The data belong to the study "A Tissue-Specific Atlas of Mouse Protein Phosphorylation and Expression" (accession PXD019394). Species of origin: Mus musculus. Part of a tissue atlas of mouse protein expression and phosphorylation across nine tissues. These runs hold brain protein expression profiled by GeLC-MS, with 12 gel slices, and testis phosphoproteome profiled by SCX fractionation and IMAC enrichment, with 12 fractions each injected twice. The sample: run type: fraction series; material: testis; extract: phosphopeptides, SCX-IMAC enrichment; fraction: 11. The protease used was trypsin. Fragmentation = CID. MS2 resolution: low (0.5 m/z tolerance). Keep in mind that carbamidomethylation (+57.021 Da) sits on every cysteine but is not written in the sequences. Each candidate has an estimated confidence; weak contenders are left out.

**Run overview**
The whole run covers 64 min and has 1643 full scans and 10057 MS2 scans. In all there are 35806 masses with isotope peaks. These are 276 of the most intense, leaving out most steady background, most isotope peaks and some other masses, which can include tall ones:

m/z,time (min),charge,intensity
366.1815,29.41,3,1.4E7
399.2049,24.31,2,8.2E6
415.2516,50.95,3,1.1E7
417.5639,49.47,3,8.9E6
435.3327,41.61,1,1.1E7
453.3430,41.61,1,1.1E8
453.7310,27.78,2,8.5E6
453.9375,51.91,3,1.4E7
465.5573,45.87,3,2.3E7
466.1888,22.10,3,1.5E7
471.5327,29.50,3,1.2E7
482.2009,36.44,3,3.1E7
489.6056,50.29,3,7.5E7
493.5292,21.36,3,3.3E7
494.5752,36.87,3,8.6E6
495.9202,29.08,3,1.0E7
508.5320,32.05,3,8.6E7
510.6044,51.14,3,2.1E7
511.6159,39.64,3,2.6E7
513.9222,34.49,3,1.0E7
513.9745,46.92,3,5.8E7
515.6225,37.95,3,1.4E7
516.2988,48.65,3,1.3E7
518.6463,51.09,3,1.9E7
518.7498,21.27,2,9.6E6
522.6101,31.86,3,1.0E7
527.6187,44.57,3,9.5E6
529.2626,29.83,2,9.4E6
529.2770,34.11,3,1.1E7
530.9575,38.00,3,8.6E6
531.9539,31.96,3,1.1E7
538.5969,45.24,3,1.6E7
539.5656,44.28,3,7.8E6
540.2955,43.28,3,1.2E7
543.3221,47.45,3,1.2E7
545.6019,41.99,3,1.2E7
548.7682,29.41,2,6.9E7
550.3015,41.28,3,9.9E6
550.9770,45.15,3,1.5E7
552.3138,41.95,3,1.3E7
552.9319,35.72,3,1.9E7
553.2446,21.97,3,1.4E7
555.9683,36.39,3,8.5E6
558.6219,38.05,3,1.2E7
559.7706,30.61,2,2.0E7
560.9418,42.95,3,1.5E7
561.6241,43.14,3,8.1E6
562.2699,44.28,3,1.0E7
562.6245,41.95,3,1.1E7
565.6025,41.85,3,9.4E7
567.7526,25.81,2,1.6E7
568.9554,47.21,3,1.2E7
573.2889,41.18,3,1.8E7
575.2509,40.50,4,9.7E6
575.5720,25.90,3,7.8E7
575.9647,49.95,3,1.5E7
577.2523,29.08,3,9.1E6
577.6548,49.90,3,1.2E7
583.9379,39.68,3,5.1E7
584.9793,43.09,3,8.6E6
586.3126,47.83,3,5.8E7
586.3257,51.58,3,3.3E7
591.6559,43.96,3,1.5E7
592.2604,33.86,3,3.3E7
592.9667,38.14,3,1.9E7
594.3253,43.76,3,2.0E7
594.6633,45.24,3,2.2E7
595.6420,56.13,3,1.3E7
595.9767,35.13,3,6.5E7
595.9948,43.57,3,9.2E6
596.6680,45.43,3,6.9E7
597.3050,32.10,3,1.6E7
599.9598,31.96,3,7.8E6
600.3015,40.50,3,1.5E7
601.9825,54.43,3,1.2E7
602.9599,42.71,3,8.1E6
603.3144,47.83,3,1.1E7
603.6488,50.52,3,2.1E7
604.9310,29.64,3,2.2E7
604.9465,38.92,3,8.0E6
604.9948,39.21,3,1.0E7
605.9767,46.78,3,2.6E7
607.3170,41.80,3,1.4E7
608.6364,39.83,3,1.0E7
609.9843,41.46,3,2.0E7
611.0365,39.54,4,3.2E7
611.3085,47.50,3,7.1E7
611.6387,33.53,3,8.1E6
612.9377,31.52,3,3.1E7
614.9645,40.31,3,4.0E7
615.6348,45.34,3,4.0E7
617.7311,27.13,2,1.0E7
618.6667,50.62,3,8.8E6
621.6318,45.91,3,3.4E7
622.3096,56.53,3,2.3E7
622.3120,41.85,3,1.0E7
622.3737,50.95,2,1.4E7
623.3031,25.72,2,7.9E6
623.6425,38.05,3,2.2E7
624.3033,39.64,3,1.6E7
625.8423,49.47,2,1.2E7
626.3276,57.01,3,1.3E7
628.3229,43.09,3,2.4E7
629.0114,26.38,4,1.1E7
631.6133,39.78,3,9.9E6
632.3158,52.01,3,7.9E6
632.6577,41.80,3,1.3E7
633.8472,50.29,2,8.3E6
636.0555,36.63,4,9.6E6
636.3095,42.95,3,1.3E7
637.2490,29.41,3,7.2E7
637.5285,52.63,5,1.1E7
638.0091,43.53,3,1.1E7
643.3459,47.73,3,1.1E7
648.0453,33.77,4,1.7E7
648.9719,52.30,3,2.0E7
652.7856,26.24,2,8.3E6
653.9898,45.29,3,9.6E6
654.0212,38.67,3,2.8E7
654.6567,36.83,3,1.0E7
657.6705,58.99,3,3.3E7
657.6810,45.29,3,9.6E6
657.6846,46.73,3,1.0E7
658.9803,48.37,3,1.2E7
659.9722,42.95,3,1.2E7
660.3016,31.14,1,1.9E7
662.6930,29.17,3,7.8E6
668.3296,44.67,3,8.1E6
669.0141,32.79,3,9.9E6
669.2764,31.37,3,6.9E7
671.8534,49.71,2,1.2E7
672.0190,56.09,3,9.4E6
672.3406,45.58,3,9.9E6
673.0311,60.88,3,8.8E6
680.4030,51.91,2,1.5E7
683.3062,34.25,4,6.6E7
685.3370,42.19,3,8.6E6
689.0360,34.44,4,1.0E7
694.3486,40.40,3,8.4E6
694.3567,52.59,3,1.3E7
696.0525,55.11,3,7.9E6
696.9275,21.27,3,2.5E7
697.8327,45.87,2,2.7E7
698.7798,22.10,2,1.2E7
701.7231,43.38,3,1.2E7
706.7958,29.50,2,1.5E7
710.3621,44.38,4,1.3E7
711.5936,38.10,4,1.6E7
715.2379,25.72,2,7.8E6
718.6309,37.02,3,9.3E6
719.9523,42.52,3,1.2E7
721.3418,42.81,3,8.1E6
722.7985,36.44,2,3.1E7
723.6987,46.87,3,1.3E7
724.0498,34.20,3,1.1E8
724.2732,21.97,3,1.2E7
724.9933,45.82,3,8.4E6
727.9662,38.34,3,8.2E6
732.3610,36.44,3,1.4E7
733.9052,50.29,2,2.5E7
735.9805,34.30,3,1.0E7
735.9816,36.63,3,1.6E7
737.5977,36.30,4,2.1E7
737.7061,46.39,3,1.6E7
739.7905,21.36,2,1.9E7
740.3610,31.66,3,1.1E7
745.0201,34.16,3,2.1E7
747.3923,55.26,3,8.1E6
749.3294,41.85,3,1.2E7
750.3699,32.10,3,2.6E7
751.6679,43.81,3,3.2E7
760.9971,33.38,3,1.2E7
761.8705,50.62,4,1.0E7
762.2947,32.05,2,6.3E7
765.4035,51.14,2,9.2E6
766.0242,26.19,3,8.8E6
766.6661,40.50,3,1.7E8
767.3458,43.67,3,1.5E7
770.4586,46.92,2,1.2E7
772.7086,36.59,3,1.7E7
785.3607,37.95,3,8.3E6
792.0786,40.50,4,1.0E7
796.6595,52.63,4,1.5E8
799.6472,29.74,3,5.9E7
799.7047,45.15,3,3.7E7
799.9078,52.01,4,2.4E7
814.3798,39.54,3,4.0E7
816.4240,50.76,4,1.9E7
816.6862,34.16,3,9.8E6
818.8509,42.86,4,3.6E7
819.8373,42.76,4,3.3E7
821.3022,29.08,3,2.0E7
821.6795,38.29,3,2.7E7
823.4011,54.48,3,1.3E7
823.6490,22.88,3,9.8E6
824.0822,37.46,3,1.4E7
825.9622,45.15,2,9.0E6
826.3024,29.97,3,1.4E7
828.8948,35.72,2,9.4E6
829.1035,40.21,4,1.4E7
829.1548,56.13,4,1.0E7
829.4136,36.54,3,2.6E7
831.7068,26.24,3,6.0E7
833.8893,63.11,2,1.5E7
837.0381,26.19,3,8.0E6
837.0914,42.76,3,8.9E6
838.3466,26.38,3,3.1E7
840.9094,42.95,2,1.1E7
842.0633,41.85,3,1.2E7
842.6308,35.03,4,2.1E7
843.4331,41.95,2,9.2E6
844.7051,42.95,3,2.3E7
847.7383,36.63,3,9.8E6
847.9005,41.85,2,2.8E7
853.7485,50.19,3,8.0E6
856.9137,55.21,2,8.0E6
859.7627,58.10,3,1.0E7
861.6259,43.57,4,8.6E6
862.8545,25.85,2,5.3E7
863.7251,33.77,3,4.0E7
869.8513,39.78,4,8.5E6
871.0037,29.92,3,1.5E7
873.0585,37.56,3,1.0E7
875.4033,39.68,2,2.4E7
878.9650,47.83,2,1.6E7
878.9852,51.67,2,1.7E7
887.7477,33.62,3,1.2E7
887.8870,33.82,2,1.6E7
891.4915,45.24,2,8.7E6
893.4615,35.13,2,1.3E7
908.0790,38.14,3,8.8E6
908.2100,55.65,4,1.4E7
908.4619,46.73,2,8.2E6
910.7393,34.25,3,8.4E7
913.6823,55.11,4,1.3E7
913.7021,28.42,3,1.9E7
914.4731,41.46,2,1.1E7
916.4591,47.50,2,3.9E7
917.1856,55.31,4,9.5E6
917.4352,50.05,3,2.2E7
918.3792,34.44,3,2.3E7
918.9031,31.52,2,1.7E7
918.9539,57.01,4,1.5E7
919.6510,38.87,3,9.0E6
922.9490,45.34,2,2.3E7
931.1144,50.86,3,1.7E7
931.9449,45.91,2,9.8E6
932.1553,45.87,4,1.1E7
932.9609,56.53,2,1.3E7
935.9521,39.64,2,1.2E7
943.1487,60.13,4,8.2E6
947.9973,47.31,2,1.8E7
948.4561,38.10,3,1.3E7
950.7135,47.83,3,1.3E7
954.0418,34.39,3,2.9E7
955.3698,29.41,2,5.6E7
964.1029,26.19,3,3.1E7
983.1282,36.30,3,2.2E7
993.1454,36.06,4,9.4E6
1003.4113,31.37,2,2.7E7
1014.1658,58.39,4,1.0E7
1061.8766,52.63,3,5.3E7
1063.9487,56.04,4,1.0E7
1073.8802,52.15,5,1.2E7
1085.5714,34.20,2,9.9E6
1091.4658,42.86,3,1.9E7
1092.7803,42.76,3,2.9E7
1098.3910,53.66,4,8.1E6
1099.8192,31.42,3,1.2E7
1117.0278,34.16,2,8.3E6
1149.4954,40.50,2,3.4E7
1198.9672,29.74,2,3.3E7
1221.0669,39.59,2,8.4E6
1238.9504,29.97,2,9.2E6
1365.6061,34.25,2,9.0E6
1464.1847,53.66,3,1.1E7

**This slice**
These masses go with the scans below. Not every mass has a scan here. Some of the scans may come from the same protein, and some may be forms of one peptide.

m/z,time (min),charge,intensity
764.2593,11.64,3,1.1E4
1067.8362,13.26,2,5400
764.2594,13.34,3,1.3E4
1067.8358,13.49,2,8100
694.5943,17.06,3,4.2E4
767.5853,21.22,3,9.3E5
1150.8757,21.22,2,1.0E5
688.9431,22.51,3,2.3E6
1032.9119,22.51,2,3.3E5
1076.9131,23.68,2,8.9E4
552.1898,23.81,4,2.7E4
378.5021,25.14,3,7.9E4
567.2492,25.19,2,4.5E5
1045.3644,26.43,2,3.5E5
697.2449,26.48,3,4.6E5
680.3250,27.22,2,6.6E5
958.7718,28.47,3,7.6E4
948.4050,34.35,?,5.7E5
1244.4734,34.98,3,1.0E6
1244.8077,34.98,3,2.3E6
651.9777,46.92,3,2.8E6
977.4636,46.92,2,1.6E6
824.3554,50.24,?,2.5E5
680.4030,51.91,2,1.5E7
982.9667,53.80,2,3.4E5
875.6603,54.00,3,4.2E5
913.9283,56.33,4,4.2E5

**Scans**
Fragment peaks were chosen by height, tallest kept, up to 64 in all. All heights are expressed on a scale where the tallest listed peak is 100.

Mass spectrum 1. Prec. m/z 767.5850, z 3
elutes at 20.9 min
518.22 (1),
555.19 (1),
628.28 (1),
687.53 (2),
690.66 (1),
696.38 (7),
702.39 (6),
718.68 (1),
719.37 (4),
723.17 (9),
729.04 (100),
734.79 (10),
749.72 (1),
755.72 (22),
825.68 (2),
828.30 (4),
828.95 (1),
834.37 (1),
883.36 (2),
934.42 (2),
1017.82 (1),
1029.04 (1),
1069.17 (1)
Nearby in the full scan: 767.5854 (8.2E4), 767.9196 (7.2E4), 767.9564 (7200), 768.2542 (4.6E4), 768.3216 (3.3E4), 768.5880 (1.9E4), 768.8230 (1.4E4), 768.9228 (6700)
Possible sequences:
1) EHS(ph)PDS(ph)DTYHS(ph)GDDKNEK (confidence 55%)
2) EHS(ph)PDSDTY(ph)HS(ph)GDDKNEK (confidence 10%)
3) EHS(ph)PDSDT(ph)YHS(ph)GDDKNEK (confidence 10%)
4) EHS(ph)PDS(ph)DT(ph)YHSGDDKNEK (confidence 5%)
5) anything else (confidence 20%)
Same sequence; the site is what is uncertain.
From: Zinc finger CCCH domain-containing protein 13 (Zc3h13, E9Q784), if the peptide is right
Peak assignments, assuming the first:
prec-H3PO4³⁺: 734.79
y13²⁺: 828.30
y15²⁺: 934.42
b13-H2O²⁺: 825.68
y11²⁺: 687.53

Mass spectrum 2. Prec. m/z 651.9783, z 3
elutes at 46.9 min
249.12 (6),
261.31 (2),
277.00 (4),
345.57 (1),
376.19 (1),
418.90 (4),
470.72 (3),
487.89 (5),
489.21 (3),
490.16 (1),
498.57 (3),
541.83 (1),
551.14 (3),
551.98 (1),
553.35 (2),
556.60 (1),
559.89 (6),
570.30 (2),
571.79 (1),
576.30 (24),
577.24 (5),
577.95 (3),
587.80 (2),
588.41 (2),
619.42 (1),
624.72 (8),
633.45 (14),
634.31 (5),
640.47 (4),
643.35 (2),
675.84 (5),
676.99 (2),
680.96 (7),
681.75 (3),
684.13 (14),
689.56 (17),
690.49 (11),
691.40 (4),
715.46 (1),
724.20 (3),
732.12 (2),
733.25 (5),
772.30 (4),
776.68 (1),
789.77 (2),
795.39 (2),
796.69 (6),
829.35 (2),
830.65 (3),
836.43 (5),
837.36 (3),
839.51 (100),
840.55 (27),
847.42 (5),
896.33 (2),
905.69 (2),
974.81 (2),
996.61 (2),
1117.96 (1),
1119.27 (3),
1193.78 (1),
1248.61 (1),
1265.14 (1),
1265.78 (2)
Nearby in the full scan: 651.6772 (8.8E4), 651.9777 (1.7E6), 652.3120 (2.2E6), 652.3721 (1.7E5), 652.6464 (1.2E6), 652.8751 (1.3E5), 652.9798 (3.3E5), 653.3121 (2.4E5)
Possible sequences:
1) YLSSHPCICFISIDNK (confidence 99%)
From: Renalase (Rnls, A7RDN6)
Peak assignments:
y14²⁺: 839.51
y5: 576.30
y6: 689.56
y11²⁺: 684.13
b10²⁺: 633.45
b10-H2O²⁺ or b10-NH3²⁺: 624.72
b11-H2O²⁺: 680.96
a2: 249.12
y7: 836.43
y5+i: 577.24
b12²⁺: 733.25
b14²⁺: 847.42
y7²⁺: 418.90
b2: 277.00
b8-H2O²⁺: 470.72
y7+i: 837.36
y4: 489.21
b5: 588.41
b5-H2O: 570.30
y2: 261.31

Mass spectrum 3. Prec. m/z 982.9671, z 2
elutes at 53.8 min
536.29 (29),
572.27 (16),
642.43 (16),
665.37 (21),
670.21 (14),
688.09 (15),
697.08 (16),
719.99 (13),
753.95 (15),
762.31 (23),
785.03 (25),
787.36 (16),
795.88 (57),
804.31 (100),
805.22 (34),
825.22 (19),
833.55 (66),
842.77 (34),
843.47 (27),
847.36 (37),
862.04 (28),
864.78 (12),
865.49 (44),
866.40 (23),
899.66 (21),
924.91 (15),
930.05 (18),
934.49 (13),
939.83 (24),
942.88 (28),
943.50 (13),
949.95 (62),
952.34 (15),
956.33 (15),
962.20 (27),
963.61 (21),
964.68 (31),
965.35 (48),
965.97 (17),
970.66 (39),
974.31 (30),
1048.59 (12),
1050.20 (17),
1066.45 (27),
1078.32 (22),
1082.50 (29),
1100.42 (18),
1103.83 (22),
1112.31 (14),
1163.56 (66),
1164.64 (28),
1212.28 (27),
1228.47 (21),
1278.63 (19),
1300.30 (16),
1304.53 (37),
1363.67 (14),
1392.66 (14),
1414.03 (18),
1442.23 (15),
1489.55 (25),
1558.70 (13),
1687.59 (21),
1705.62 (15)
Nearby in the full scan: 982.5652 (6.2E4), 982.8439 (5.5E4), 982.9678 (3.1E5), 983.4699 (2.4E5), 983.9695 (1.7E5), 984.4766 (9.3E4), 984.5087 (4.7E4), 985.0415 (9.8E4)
Possible sequences:
1) (pyro)-QMDTNNDGKLSLEEFIK (confidence 99%)
From: Hippocalcin-like protein 1 (Hpcal1, P62748)
Peak assignments:
y14²⁺: 804.31
y10: 1163.56
y7: 865.49
b10-H2O: 1082.50
y4: 536.29
y15²⁺: 862.04
y10+i: 1164.64
y7+i: 866.40
y5: 665.37
b15-H2O: 1687.59
y11: 1278.63
b10: 1100.42
y12²⁺: 697.08
y13²⁺: 753.95
b15: 1705.62
y12: 1392.66
b6-NH3: 670.21
b14: 1558.70

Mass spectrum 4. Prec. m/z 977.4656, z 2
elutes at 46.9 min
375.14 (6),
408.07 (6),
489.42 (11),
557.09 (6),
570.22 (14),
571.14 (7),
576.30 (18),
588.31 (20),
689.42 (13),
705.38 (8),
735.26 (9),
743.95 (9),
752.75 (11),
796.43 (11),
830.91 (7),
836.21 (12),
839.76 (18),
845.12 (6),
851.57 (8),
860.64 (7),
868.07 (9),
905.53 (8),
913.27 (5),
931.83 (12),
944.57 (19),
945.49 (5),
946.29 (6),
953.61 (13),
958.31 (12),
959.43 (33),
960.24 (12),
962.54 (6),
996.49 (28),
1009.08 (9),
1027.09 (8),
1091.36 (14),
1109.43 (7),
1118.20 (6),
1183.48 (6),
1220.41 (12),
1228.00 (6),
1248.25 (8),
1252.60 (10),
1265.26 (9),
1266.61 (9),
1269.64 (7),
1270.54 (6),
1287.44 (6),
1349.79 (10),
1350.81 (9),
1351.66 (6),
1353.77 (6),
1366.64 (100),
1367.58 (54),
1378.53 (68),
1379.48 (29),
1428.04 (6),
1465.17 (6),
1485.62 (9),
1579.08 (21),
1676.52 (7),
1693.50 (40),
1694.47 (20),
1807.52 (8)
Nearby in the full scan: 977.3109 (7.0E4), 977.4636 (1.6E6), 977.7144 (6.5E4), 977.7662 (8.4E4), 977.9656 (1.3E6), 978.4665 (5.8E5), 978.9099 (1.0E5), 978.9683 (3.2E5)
The same neutral mass as scan 2, in a different charge state and at about the same time. The peaks in common include scan 2's b5, y4, y5, y6, y7 and y14²⁺.
Possible sequences:
1) YLSSHPCICFISIDNK (confidence 99%)
From: Renalase (Rnls, A7RDN6)
Peak assignments:
y11: 1366.64
b11: 1378.53
y11+i: 1367.58
b14: 1693.50
b11+i: 1379.48
y8: 996.49
b14+i: 1694.47
b5: 588.31
y14²⁺: 839.76
y5: 576.30
b5-H2O: 570.22
y6: 689.42
y7: 836.21
b8: 958.31
y4: 489.42
y12²⁺: 752.75
y10-NH3: 1252.60
y12-H2O: 1485.62
y9: 1109.43
y10: 1269.64
b7: 845.12
y10+i: 1270.54

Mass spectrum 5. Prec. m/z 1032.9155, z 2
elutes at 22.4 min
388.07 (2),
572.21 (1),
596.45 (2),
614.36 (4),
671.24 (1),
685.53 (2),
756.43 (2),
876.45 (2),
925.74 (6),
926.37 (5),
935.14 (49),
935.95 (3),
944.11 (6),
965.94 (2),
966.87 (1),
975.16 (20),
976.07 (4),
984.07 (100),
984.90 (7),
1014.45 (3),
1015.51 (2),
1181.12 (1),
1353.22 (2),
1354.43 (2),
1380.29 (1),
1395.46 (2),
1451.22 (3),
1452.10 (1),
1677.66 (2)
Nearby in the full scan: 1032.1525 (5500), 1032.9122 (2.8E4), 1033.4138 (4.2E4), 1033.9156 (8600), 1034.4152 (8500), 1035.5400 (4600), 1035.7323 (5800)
Possible sequences:
1) SKGDS(ph)DVS(ph)DEEAAPQNKK (confidence 98%)
From: Zinc finger CCCH domain-containing protein 13 (Zc3h13, E9Q784)
Peak assignments:
prec-H3PO4²⁺: 984.07
y16²⁺: 925.74
y5: 614.36
y9: 1014.45
b13: 1451.22
y9+i: 1015.51
y7: 756.43
y16-H3PO4²⁺: 876.45
b4: 388.07
b13+i: 1452.10
b12: 1380.29
b6-H3PO4: 572.21
b7-H3PO4: 671.24

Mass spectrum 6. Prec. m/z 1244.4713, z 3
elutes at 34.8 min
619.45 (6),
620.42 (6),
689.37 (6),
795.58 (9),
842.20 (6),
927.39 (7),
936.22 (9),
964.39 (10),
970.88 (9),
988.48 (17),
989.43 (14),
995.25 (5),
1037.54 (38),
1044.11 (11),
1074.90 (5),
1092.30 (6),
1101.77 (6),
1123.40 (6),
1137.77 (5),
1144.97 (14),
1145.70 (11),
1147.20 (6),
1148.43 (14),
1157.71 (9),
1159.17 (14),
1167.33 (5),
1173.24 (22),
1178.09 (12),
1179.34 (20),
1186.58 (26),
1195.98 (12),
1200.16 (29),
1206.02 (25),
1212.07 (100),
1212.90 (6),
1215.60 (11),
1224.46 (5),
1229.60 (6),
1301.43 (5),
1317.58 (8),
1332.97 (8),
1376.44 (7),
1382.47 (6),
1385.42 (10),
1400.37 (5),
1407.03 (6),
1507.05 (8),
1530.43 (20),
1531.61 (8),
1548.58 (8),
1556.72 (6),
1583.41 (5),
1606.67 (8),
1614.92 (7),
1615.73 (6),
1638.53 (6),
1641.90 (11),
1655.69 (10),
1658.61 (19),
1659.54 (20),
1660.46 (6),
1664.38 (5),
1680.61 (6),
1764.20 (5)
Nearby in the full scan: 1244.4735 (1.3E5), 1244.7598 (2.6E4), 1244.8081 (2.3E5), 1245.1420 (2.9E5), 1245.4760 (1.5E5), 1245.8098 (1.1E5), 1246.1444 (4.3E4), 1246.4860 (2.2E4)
Possible sequences:
1) TVSTQHSTESQDNDQPDYDS(ph)VAS(ph)DEDTDVETR (confidence 60%)
2) TVSTQHSTESQDNDQPDYDS(ph)VASDEDT(ph)DVETR (confidence 20%)
3) TVSTQHSTESQDNDQPDYDS(ph)VASDEDTDVET(ph)R (confidence 10%)
4) TVSTQHSTESQDNDQPDY(ph)DSVAS(ph)DEDTDVETR (confidence 5%)
Same sequence; the site is what is uncertain.
From: GIT ArfGAP 2 (Git2, E9PVA6)
Peak assignments, assuming the first:
prec-H3PO4³⁺: 1212.07
y17²⁺: 1037.54
b11: 1186.58
b14 or y26-H2O²⁺: 1530.43
b15+i: 1659.54
b15: 1658.61
b21-H3PO4²⁺ or y19²⁺: 1159.17
y10-H3PO4: 1148.43
y30³⁺ or y31-H3PO4³⁺: 1178.09
y8: 964.39
b17²⁺: 936.22
y11: 1317.58
y5: 619.45
y18-H2O²⁺: 1092.30
b8: 842.20
y14-H2O: 1680.61
b25-H3PO4²⁺: 1400.37
b29²⁺: 1664.38
y13: 1583.41
y21-H3PO4²⁺: 1224.46
b19²⁺: 1074.90
b12: 1301.43

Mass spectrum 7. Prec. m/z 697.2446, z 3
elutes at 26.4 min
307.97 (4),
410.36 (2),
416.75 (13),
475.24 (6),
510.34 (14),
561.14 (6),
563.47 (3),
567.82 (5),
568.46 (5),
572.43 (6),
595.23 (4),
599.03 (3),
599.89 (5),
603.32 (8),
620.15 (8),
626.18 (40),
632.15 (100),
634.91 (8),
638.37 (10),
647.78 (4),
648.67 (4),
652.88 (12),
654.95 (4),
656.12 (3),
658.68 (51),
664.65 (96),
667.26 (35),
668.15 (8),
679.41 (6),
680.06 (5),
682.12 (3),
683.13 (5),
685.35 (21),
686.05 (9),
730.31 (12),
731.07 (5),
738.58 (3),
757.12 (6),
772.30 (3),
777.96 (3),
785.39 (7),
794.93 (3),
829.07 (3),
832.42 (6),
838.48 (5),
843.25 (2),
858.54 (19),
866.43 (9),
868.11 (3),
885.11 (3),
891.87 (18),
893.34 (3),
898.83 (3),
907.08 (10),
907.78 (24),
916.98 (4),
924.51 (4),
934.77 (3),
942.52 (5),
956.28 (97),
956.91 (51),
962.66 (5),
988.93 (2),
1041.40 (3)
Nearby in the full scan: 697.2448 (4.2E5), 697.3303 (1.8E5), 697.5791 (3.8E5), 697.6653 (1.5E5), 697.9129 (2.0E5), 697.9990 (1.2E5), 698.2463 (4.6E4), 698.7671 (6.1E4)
Possible sequences:
1) YREVRDEADAQS(ph)S(ph)DEC (confidence 99%)
From: DNA-directed RNA polymerase II subunit GRINL1A (Polr2m, Q6P6I6)
Peak assignments:
y7: 956.28
prec-H3PO4³⁺: 664.65
b11²⁺: 667.26
b15-H3PO4²⁺: 907.78
b14²⁺: 891.87
b8²⁺: 510.34
b10²⁺: 603.32
b13-H3PO4²⁺: 785.39
y5: 757.12
b9²⁺: 567.82
y2: 307.97
y6: 885.11

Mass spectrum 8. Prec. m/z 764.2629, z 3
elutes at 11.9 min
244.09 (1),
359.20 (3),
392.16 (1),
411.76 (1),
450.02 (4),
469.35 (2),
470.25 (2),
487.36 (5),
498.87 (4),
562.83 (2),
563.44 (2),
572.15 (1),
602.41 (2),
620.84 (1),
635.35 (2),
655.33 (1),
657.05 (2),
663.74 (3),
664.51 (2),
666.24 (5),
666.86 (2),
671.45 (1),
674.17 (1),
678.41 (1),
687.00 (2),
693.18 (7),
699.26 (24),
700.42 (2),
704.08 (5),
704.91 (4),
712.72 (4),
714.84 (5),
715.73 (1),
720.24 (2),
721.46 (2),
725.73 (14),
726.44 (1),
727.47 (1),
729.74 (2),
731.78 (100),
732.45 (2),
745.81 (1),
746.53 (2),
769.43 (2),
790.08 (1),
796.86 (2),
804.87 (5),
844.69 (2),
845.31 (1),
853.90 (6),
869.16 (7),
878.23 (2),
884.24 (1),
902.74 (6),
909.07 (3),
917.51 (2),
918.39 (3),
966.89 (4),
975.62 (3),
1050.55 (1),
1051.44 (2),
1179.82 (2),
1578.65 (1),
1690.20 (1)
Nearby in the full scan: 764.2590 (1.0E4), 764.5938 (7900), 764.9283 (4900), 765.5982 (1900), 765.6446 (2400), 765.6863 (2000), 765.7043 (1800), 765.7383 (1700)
Possible sequences:
1) RS(ph)GRQESDEDS(ph)DS(ph)DQPSR (confidence 85%)
2) RSGRQES(ph)DEDS(ph)DS(ph)DQPSR (confidence 10%)
Same sequence; the site is what is uncertain.
From: RNA polymerase-associated protein CTR9 homolog (Ctr9, Q62018)
Peak assignments, assuming the first:
prec-H3PO4³⁺: 731.78
b14²⁺: 902.74
b14-H3PO4²⁺: 853.90
y13-H2O²⁺: 804.87
b11²⁺: 704.08
y4: 487.36
b8²⁺: 498.87
b8-H3PO4²⁺: 450.02
b12-H3PO4²⁺: 712.72
y3: 359.20
y4-NH3: 470.25
y6: 769.43
b9²⁺: 563.44

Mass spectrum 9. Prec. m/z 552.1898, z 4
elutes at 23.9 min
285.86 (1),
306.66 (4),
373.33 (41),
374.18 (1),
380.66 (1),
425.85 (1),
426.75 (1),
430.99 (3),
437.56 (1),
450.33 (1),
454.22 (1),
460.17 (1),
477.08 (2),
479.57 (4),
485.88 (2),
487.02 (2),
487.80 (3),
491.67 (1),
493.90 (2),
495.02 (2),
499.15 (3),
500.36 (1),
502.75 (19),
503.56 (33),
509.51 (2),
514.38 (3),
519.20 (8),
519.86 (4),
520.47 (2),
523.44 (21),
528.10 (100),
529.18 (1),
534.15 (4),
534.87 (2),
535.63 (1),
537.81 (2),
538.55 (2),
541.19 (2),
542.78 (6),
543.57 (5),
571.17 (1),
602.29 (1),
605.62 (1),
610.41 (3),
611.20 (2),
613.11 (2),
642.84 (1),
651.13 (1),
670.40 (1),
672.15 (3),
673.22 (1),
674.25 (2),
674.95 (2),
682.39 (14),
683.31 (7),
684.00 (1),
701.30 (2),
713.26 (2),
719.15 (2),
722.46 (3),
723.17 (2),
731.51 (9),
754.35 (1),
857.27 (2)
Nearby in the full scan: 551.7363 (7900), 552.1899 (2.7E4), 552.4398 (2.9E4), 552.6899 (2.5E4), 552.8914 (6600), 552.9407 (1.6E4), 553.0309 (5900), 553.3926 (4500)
Possible sequences: unknown

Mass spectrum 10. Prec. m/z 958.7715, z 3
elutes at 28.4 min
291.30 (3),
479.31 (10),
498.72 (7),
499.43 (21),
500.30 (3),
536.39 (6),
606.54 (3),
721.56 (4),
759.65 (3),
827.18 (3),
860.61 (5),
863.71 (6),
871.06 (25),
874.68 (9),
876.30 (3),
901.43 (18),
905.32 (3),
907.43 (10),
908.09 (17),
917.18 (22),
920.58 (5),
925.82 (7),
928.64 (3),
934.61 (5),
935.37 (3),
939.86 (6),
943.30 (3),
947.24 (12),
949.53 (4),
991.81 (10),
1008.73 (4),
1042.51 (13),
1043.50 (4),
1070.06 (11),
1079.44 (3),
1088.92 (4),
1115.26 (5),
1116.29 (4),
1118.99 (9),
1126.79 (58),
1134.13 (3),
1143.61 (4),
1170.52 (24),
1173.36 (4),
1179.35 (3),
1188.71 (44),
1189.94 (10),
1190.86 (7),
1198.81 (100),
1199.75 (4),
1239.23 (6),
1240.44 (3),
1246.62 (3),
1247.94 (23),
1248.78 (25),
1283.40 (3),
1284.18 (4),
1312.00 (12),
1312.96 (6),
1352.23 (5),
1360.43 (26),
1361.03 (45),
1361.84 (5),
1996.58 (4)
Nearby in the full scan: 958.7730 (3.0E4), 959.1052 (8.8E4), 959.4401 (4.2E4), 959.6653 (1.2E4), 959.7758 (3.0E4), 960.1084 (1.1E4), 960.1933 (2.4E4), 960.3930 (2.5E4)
Possible sequences:
1) GPPGAVGSP(ox)GVNGAP(ox)GEAGRDGNP(ox)GSDGPP(ox)GR (confidence 35%)
2) anything else (confidence 65%)
From: Collagen alpha-2(I) chain (Col1a2, Q01149), if the peptide is right
Peak assignments:
y26²⁺: 1198.81
y24²⁺: 1126.79
y30²⁺: 1361.03
b27²⁺: 1188.71
y18²⁺: 871.06
y27²⁺ or b15: 1247.94
b21²⁺: 917.18
y5: 499.43
b21-H2O²⁺: 908.09
y11: 1042.51
y29²⁺: 1312.00
y23²⁺: 1070.06
y21²⁺: 991.81
y30³⁺: 907.43
b6: 479.31
b11-H2O: 874.68
b7: 536.39
y27-H2O²⁺: 1239.23
y11+i: 1043.50
y15²⁺: 721.56
y5+i: 500.30
b4-H2O: 291.30

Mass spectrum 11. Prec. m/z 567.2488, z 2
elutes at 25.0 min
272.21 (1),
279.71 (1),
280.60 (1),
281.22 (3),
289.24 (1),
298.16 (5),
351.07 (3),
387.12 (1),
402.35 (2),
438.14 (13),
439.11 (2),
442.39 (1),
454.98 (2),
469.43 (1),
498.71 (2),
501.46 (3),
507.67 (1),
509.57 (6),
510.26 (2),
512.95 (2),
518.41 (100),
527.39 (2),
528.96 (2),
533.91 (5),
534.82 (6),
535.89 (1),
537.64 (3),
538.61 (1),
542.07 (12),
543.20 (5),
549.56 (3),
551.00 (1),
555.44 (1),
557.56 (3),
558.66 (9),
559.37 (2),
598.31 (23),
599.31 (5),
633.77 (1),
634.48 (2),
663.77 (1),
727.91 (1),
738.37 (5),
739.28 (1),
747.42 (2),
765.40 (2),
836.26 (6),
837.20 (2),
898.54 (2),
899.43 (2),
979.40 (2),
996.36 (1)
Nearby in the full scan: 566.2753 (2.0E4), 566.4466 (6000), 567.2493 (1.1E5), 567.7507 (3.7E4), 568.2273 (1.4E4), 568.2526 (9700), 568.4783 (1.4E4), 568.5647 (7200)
Possible sequences:
1) HCAS(ph)PVLNR (confidence 99%)
From: Spermatogenesis-associated protein 6 (Spata6, Q3U6K5)
Peak assignments:
prec-H3PO4²⁺: 518.41
y5: 598.31
b4-H3PO4: 438.14
y7: 836.26
b2: 298.16
y7-H3PO4: 738.37
y5+i: 599.31
y4: 501.46
b3-H2O: 351.07
y8-NH3: 979.40
y8-H3PO4: 898.54
y8²⁺: 498.71
y3: 402.35
y7+i: 837.20
b4-H3PO4+i: 439.11
y7-H3PO4+i: 739.28

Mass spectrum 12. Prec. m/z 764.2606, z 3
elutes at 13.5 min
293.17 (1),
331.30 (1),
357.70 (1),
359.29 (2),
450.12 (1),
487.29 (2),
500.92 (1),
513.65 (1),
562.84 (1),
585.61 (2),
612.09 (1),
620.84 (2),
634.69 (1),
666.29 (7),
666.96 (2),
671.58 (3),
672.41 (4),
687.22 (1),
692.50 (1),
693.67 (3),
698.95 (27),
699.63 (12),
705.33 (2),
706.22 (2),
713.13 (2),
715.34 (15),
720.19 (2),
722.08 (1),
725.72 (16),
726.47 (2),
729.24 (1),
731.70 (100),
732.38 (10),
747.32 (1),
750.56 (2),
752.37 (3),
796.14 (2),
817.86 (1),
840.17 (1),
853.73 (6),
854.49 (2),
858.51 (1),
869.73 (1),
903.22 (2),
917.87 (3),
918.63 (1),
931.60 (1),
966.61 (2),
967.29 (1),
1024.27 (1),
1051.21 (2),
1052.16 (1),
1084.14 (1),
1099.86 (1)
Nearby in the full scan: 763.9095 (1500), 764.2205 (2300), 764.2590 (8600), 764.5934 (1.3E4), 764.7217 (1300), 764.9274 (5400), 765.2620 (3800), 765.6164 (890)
Possible sequences:
1) RS(ph)GRQESDEDS(ph)DS(ph)DQPSR (confidence 45%)
2) RSGRQES(ph)DEDS(ph)DS(ph)DQPSR (confidence 30%)
3) RS(ph)GRQES(ph)DEDSDS(ph)DQPSR (confidence 5%)
4) anything else (confidence 20%)
Same sequence; the site is what is uncertain.
From: RNA polymerase-associated protein CTR9 homolog (Ctr9, Q62018), if the peptide is right
Peak assignments, assuming the first:
prec-H3PO4³⁺: 731.70
b14-H3PO4²⁺: 853.73
y6-NH3: 752.37
b15-H3PO4²⁺: 917.87
y4: 487.29
b12-H3PO4²⁺: 713.13
b13-H3PO4²⁺: 796.14

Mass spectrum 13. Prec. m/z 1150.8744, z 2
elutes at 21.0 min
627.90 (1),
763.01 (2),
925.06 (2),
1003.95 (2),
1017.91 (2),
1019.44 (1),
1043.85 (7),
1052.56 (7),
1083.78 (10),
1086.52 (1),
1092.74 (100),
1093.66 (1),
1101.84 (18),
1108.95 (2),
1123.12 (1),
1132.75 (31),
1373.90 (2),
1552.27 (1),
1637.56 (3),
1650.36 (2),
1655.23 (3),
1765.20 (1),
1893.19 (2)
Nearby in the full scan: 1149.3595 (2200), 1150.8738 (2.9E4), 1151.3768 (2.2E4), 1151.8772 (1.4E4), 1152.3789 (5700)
Possible sequences:
1) EHS(ph)PDS(ph)DTYHS(ph)GDDKNEK (confidence 40%)
2) EHS(ph)PDS(ph)DT(ph)YHSGDDKNEK (confidence 10%)
3) EHS(ph)PDSDT(ph)YHS(ph)GDDKNEK (confidence 5%)
4) EHS(ph)PDS(ph)DTY(ph)HSGDDKNEK (confidence 5%)
5) anything else (confidence 40%)
Same sequence; the site is what is uncertain.
From: Zinc finger CCCH domain-containing protein 13 (Zc3h13, E9Q784), if the peptide is right
Peak assignments, assuming the first:
prec-H3PO4²⁺: 1101.84
y13-H2O: 1637.56
y13: 1655.23
y16²⁺: 1017.91
b5-H2O: 627.90
b14-H2O: 1765.20

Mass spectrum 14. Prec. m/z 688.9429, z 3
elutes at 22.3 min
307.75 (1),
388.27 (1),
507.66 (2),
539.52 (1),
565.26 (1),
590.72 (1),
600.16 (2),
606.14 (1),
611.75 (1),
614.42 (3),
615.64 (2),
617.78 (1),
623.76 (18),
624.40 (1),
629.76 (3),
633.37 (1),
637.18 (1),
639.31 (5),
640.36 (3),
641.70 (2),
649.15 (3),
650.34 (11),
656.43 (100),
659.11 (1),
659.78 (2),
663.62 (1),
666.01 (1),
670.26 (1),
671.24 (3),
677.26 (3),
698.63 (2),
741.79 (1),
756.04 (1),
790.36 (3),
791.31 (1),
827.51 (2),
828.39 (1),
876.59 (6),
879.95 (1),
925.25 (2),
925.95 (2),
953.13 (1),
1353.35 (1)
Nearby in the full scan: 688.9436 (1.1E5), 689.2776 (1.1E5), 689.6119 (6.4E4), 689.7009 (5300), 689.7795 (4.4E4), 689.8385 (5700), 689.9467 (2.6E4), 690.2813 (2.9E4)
Possible sequences:
1) SKGDS(ph)DVS(ph)DEEAAPQNKK (confidence 98%)
From: Zinc finger CCCH domain-containing protein 13 (Zc3h13, E9Q784)
Peak assignments:
prec-H3PO4³⁺: 656.43
y16-H3PO4²⁺: 876.59
y5: 614.42
b7-H3PO4: 671.24
b13-H3PO4²⁺: 677.26
y9²⁺: 507.66
y16²⁺: 925.25

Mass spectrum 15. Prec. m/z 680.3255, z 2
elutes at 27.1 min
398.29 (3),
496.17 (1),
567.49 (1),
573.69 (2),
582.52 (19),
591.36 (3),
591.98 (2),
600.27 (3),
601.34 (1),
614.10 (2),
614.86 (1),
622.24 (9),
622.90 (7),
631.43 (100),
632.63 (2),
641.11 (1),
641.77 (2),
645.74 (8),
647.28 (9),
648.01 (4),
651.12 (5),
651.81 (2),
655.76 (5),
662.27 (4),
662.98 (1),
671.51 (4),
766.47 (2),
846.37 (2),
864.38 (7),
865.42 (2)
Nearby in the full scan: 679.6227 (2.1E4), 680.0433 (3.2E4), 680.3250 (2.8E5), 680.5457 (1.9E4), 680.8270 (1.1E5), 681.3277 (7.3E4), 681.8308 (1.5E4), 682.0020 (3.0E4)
Possible sequences:
1) SKLS(ph)PS(ph)PSLRK (confidence 55%)
2) S(ph)KLSPS(ph)PSLRK (confidence 30%)
3) anything else (confidence 15%)
Same sequence; the site is what is uncertain.
From: Zinc finger CCCH domain-containing protein 13 (Zc3h13, E9Q784)
Peak assignments, assuming the first:
prec-H3PO4²⁺: 631.43
y5-H2O: 582.52
y7: 864.38
b6-H3PO4: 662.27
prec-H2O²⁺: 671.51
y5: 600.27
y7-H3PO4: 766.47
y7+i: 865.42
y5+i: 601.34

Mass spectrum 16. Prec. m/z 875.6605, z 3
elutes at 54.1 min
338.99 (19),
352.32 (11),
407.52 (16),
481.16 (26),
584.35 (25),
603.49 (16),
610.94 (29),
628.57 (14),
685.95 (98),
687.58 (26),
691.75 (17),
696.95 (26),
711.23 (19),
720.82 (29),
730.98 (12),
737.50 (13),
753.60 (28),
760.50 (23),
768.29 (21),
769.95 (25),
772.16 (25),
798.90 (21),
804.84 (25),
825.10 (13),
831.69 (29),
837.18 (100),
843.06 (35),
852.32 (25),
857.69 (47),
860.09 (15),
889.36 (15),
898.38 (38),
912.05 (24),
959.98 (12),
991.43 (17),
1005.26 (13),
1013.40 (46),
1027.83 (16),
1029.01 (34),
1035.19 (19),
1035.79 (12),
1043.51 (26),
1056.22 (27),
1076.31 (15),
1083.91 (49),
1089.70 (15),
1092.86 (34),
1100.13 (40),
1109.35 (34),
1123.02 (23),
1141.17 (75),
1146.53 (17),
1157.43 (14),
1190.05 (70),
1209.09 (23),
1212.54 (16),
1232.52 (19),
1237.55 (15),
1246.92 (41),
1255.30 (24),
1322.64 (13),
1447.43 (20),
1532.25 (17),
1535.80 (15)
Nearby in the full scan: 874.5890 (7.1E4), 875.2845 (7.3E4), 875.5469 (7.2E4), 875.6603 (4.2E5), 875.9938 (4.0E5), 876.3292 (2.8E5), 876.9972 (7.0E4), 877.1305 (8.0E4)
Possible sequences: no confident match

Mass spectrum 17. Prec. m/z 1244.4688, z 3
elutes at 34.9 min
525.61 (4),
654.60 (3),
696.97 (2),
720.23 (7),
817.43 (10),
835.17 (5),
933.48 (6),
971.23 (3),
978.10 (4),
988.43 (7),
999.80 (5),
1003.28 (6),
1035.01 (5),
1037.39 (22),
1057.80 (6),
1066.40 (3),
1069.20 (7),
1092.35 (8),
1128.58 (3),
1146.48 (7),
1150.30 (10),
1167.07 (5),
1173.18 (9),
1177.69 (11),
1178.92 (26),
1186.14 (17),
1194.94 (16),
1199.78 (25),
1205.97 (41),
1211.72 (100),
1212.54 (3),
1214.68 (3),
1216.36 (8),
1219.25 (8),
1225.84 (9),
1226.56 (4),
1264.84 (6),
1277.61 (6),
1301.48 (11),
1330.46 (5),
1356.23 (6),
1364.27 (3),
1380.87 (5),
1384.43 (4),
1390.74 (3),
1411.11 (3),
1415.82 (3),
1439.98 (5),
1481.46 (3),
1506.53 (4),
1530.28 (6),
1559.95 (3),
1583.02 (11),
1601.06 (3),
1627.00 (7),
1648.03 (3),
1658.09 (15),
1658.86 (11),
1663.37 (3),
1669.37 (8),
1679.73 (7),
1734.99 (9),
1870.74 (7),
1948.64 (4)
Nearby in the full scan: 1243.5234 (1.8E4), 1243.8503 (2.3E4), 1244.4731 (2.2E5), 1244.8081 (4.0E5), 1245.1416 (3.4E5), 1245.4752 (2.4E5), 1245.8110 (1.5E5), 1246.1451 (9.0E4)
Possible sequences:
1) TVSTQHSTESQDNDQPDYDS(ph)VAS(ph)DEDTDVETR (confidence 75%)
2) TVSTQHSTESQDNDQPDY(ph)DSVAS(ph)DEDTDVETR (confidence 15%)
Same sequence; the site is what is uncertain.
From: GIT ArfGAP 2 (Git2, E9PVA6)
Peak assignments, assuming the first:
prec-H3PO4³⁺: 1211.72
y17²⁺: 1037.39
b22-H3PO4²⁺: 1194.94
y30³⁺: 1177.69
b12: 1301.48
y7-H2O: 817.43
y20²⁺: 1216.36
y18-H2O²⁺: 1092.35
y6: 720.23
b30-H3PO4²⁺: 1679.73
y17-H3PO4²⁺: 988.43
b17: 1870.74
y7: 835.17
y23²⁺: 1380.87
b25-H2O²⁺: 1439.98
y20-H3PO4²⁺: 1167.07
b26²⁺: 1506.53
b24²⁺: 1384.43
b9: 971.23

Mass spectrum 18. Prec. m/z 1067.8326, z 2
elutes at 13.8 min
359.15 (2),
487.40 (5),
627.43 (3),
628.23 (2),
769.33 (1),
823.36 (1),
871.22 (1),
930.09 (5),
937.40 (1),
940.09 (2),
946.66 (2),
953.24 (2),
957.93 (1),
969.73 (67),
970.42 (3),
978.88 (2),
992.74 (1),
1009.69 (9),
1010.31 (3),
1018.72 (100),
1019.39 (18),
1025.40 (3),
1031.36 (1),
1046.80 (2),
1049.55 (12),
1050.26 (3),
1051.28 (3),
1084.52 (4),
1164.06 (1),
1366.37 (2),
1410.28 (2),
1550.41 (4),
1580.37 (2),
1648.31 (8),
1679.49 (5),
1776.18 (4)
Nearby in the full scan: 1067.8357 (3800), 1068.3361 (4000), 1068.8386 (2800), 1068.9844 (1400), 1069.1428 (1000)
Against scan 8, the neutral mass is about 156.12 Da lighter. Recurring here: that scan's y3, y4 and y6.
Possible sequences:
1) SGRQES(ph)DEDS(ph)DS(ph)DQPSR (confidence 55%)
2) S(ph)GRQESDEDS(ph)DS(ph)DQPSR (confidence 35%)
3) anything else (confidence 10%)
Same sequence; the site is what is uncertain.
From: RNA polymerase-associated protein CTR9 homolog (Ctr9, Q62018)
Peak assignments, assuming the first:
prec-H3PO4²⁺: 1018.72
b8: 969.73
b13: 1648.31
y4: 487.40
b13-H3PO4: 1550.41
b9: 1084.52
b6-H3PO4: 627.43
y8: 1051.28
y15-H3PO4²⁺: 946.66
y8-H3PO4: 953.24
y11: 1410.28
y3: 359.15
b11: 1366.37
b8-H3PO4: 871.22
y6: 769.33

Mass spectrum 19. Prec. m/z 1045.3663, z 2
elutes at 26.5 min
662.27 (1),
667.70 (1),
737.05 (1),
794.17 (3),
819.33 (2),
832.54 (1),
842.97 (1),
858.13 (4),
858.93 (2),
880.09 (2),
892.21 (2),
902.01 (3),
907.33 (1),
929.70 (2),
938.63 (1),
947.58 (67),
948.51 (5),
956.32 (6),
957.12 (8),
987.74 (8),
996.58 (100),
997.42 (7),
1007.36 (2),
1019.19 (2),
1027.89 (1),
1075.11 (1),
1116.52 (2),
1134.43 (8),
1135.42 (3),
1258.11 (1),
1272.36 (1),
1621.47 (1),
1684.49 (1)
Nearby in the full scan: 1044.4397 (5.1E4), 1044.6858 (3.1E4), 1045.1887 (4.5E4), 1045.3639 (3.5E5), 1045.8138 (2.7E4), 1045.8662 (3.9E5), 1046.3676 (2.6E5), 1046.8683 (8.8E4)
Possible sequences:
1) YREVRDEADAQS(ph)S(ph)DEC (confidence 90%)
From: DNA-directed RNA polymerase II subunit GRINL1A (Polr2m, Q6P6I6)
Peak assignments:
prec-H3PO4²⁺: 996.58
b15-H2O²⁺: 947.58
b9: 1134.43
y7-H3PO4: 858.13
b9+i: 1135.42
b14-H3PO4: 1684.49

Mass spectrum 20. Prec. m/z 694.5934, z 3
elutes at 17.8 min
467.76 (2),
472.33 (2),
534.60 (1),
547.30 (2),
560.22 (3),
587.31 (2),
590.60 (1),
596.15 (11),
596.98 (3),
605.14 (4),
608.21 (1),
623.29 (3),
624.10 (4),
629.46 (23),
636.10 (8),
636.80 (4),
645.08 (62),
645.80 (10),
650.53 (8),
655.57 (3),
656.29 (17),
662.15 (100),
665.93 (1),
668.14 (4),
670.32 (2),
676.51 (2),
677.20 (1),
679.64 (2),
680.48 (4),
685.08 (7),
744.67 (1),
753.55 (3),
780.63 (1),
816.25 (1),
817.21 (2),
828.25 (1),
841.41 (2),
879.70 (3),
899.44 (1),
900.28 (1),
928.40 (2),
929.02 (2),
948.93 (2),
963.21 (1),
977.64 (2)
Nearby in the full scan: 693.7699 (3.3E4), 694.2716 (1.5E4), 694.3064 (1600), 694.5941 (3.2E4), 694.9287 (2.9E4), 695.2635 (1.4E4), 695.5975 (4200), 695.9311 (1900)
Possible sequences: no confident match

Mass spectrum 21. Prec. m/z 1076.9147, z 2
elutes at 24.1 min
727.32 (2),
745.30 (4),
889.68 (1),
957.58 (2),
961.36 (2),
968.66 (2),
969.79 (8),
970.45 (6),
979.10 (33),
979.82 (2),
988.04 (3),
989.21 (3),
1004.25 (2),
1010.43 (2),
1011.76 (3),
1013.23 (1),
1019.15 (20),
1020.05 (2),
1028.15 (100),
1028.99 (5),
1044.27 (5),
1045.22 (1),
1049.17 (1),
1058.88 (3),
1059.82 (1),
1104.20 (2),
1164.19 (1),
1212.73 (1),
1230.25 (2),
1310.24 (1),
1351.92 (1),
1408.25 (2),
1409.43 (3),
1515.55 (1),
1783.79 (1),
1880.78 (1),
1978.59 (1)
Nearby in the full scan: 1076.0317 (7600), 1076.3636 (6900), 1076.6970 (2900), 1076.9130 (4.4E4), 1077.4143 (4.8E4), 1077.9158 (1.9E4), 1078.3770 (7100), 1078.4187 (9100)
Possible sequences:
1) AS(ph)VRGSS(ph)EDDEDTRTPDR (confidence 50%)
2) ASVRGS(ph)S(ph)EDDEDTRTPDR (confidence 25%)
3) AS(ph)VRGS(ph)SEDDEDTRTPDR (confidence 15%)
Same sequence; the site is what is uncertain.
From: LEM domain-containing protein 2 (Lemd2, Q6DVA0)
Peak assignments, assuming the first:
prec-H3PO4²⁺: 1028.15
y6: 745.30
y8: 989.21
y6-H2O: 727.32
y9: 1104.20
b12: 1408.25
b17: 1978.59
b12-H3PO4: 1310.24
b10: 1164.19
b9: 1049.17

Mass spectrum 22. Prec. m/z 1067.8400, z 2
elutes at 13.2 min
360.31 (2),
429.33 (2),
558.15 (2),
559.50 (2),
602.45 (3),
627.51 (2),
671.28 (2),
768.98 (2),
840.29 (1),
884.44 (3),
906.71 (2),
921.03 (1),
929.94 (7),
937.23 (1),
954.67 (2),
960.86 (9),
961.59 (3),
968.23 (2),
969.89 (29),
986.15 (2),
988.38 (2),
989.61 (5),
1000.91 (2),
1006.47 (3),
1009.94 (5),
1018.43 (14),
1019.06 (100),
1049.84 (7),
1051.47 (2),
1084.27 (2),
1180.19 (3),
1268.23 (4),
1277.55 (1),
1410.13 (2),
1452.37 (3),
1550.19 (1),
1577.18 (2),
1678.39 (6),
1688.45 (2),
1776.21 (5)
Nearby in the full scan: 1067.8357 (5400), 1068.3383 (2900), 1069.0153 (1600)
Possible sequences:
1) SGRQES(ph)DEDS(ph)DS(ph)DQPSR (confidence 90%)
2) S(ph)GRQESDEDS(ph)DS(ph)DQPSR (confidence 5%)
Same sequence; the site is what is uncertain.
From: RNA polymerase-associated protein CTR9 homolog (Ctr9, Q62018)
Peak assignments, assuming the first:
prec-H3PO4²⁺: 1019.06
b14-H3PO4: 1678.39
b14: 1776.21
b11-H3PO4: 1268.23
y11: 1410.13
y12: 1577.18
b9-H3PO4: 986.15
b5: 558.15
b13-H3PO4: 1550.19

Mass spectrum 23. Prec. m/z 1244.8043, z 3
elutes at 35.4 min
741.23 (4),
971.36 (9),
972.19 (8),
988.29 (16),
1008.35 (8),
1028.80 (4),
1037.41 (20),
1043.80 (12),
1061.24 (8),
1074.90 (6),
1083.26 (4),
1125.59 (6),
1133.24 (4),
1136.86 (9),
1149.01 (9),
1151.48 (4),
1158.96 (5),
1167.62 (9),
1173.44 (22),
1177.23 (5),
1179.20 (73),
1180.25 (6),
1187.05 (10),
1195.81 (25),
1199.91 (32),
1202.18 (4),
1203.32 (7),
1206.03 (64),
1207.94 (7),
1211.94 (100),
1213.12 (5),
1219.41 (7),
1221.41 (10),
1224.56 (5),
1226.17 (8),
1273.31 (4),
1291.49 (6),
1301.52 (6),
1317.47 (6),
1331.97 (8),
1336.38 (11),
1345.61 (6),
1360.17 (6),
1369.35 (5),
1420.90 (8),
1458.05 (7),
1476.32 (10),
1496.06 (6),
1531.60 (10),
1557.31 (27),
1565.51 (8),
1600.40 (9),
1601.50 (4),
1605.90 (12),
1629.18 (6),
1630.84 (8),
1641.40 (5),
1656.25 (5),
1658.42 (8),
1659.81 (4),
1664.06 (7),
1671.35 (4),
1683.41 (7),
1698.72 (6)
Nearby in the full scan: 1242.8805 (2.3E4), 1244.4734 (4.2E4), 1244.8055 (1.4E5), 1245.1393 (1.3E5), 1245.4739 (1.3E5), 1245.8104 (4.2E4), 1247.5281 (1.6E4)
Possible sequences:
1) TVSTQHSTESQDNDQPDYDS(ph)VAS(ph)DEDTDVETR at M+1 (confidence 35%)
2) TVSTQHSTESQDNDQPDYDS(ph)VASDEDT(ph)DVETR at M+1 (confidence 25%)
3) TVSTQHSTESQDNDQPDYDS(ph)VASDEDTDVET(ph)R at M+1 (confidence 10%)
4) TVSTQHSTESQDNDQPDY(ph)DSVAS(ph)DEDTDVETR at M+1 (confidence 5%)
5) anything else (confidence 25%)
Same sequence; the site is what is uncertain.
From: GIT ArfGAP 2 (Git2, E9PVA6), if the peptide is right
Peak assignments, assuming the first:
prec-H3PO4³⁺: 1211.94
b27²⁺: 1557.31
y17²⁺: 1037.41
b9: 971.36
y29³⁺: 1149.01
y14-H3PO4: 1600.40
b18-H2O²⁺: 1008.35
y23-H3PO4²⁺: 1331.97
y11-H3PO4: 1219.41
b12: 1301.52
y11: 1317.47
y25²⁺: 1496.06
b19²⁺: 1074.90
y14: 1698.72
y21-H3PO4²⁺: 1224.56
b7: 741.23
y14-H3PO4+i: 1601.50

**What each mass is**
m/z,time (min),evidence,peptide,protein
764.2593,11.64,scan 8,RS(ph)GRQESDEDS(ph)DS(ph)DQPSR (site uncertain),Ctr9
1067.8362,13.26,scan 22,SGRQES(ph)DEDS(ph)DS(ph)DQPSR (site uncertain),Ctr9
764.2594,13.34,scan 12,RS(ph)GRQESDEDS(ph)DS(ph)DQPSR (only a guess),"Ctr9, if the peptide is right"
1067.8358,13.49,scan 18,SGRQES(ph)DEDS(ph)DS(ph)DQPSR (site uncertain),Ctr9
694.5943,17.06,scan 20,unassigned,-
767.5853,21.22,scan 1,EHS(ph)PDS(ph)DTYHS(ph)GDDKNEK (uncertain),"Zc3h13, if the peptide is right"
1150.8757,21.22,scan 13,EHS(ph)PDS(ph)DTYHS(ph)GDDKNEK (only a guess),"Zc3h13, if the peptide is right"
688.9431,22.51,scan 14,SKGDS(ph)DVS(ph)DEEAAPQNKK,Zc3h13
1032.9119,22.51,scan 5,SKGDS(ph)DVS(ph)DEEAAPQNKK,Zc3h13
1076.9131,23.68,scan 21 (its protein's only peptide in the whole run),AS(ph)VRGSS(ph)EDDEDTRTPDR (site uncertain),Lemd2 (rests on one peptide)
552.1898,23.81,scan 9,unassigned,-
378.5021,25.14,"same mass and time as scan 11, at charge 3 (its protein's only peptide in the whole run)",HCAS(ph)PVLNR,Spata6 (rests on one peptide)
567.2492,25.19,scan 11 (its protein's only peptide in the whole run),HCAS(ph)PVLNR,Spata6 (rests on one peptide)
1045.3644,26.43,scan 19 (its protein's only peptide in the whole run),YREVRDEADAQS(ph)S(ph)DEC,Polr2m (rests on one peptide)
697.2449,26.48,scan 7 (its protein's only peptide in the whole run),YREVRDEADAQS(ph)S(ph)DEC,Polr2m (rests on one peptide)
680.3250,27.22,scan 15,SKLS(ph)PS(ph)PSLRK (site uncertain),Zc3h13
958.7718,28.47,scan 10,GPPGAVGSP(ox)GVNGAP(ox)GEAGRDGNP(ox)GSDGPP(ox)GR (only a guess),"Col1a2, if the peptide is right"
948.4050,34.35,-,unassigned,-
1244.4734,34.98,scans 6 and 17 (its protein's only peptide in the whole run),TVSTQHSTESQDNDQPDYDS(ph)VAS(ph)DEDTDVETR (site uncertain),Git2 (rests on one peptide)
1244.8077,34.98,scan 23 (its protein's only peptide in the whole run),TVSTQHSTESQDNDQPDYDS(ph)VAS(ph)DEDTDVETR at M+1 (only a guess),"Git2, if the peptide is right (rests on one peptide)"
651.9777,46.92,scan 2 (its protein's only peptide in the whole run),YLSSHPCICFISIDNK,Rnls (rests on one peptide)
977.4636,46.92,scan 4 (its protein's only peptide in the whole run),YLSSHPCICFISIDNK,Rnls (rests on one peptide)
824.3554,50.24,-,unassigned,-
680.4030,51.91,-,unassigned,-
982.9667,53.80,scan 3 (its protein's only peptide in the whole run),(pyro)-QMDTNNDGKLSLEEFIK,Hpcal1 (rests on one peptide)
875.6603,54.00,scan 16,unassigned,-
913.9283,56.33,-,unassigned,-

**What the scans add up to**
- Scans 5, 14 and 15: 2 peptides of Zinc finger CCCH domain-containing protein 13 (Zc3h13, E9Q784). These scans cover residues 204-214 and 1086-1103 of its 1729 residues. Scans 1 and 13 may belong here too.
- Scans 8, 18 and 22: 2 peptides of RNA polymerase-associated protein CTR9 homolog (Ctr9, Q62018). These scans cover residues 1073-1090 of its 1173 residues. Scan 12 may belong here too.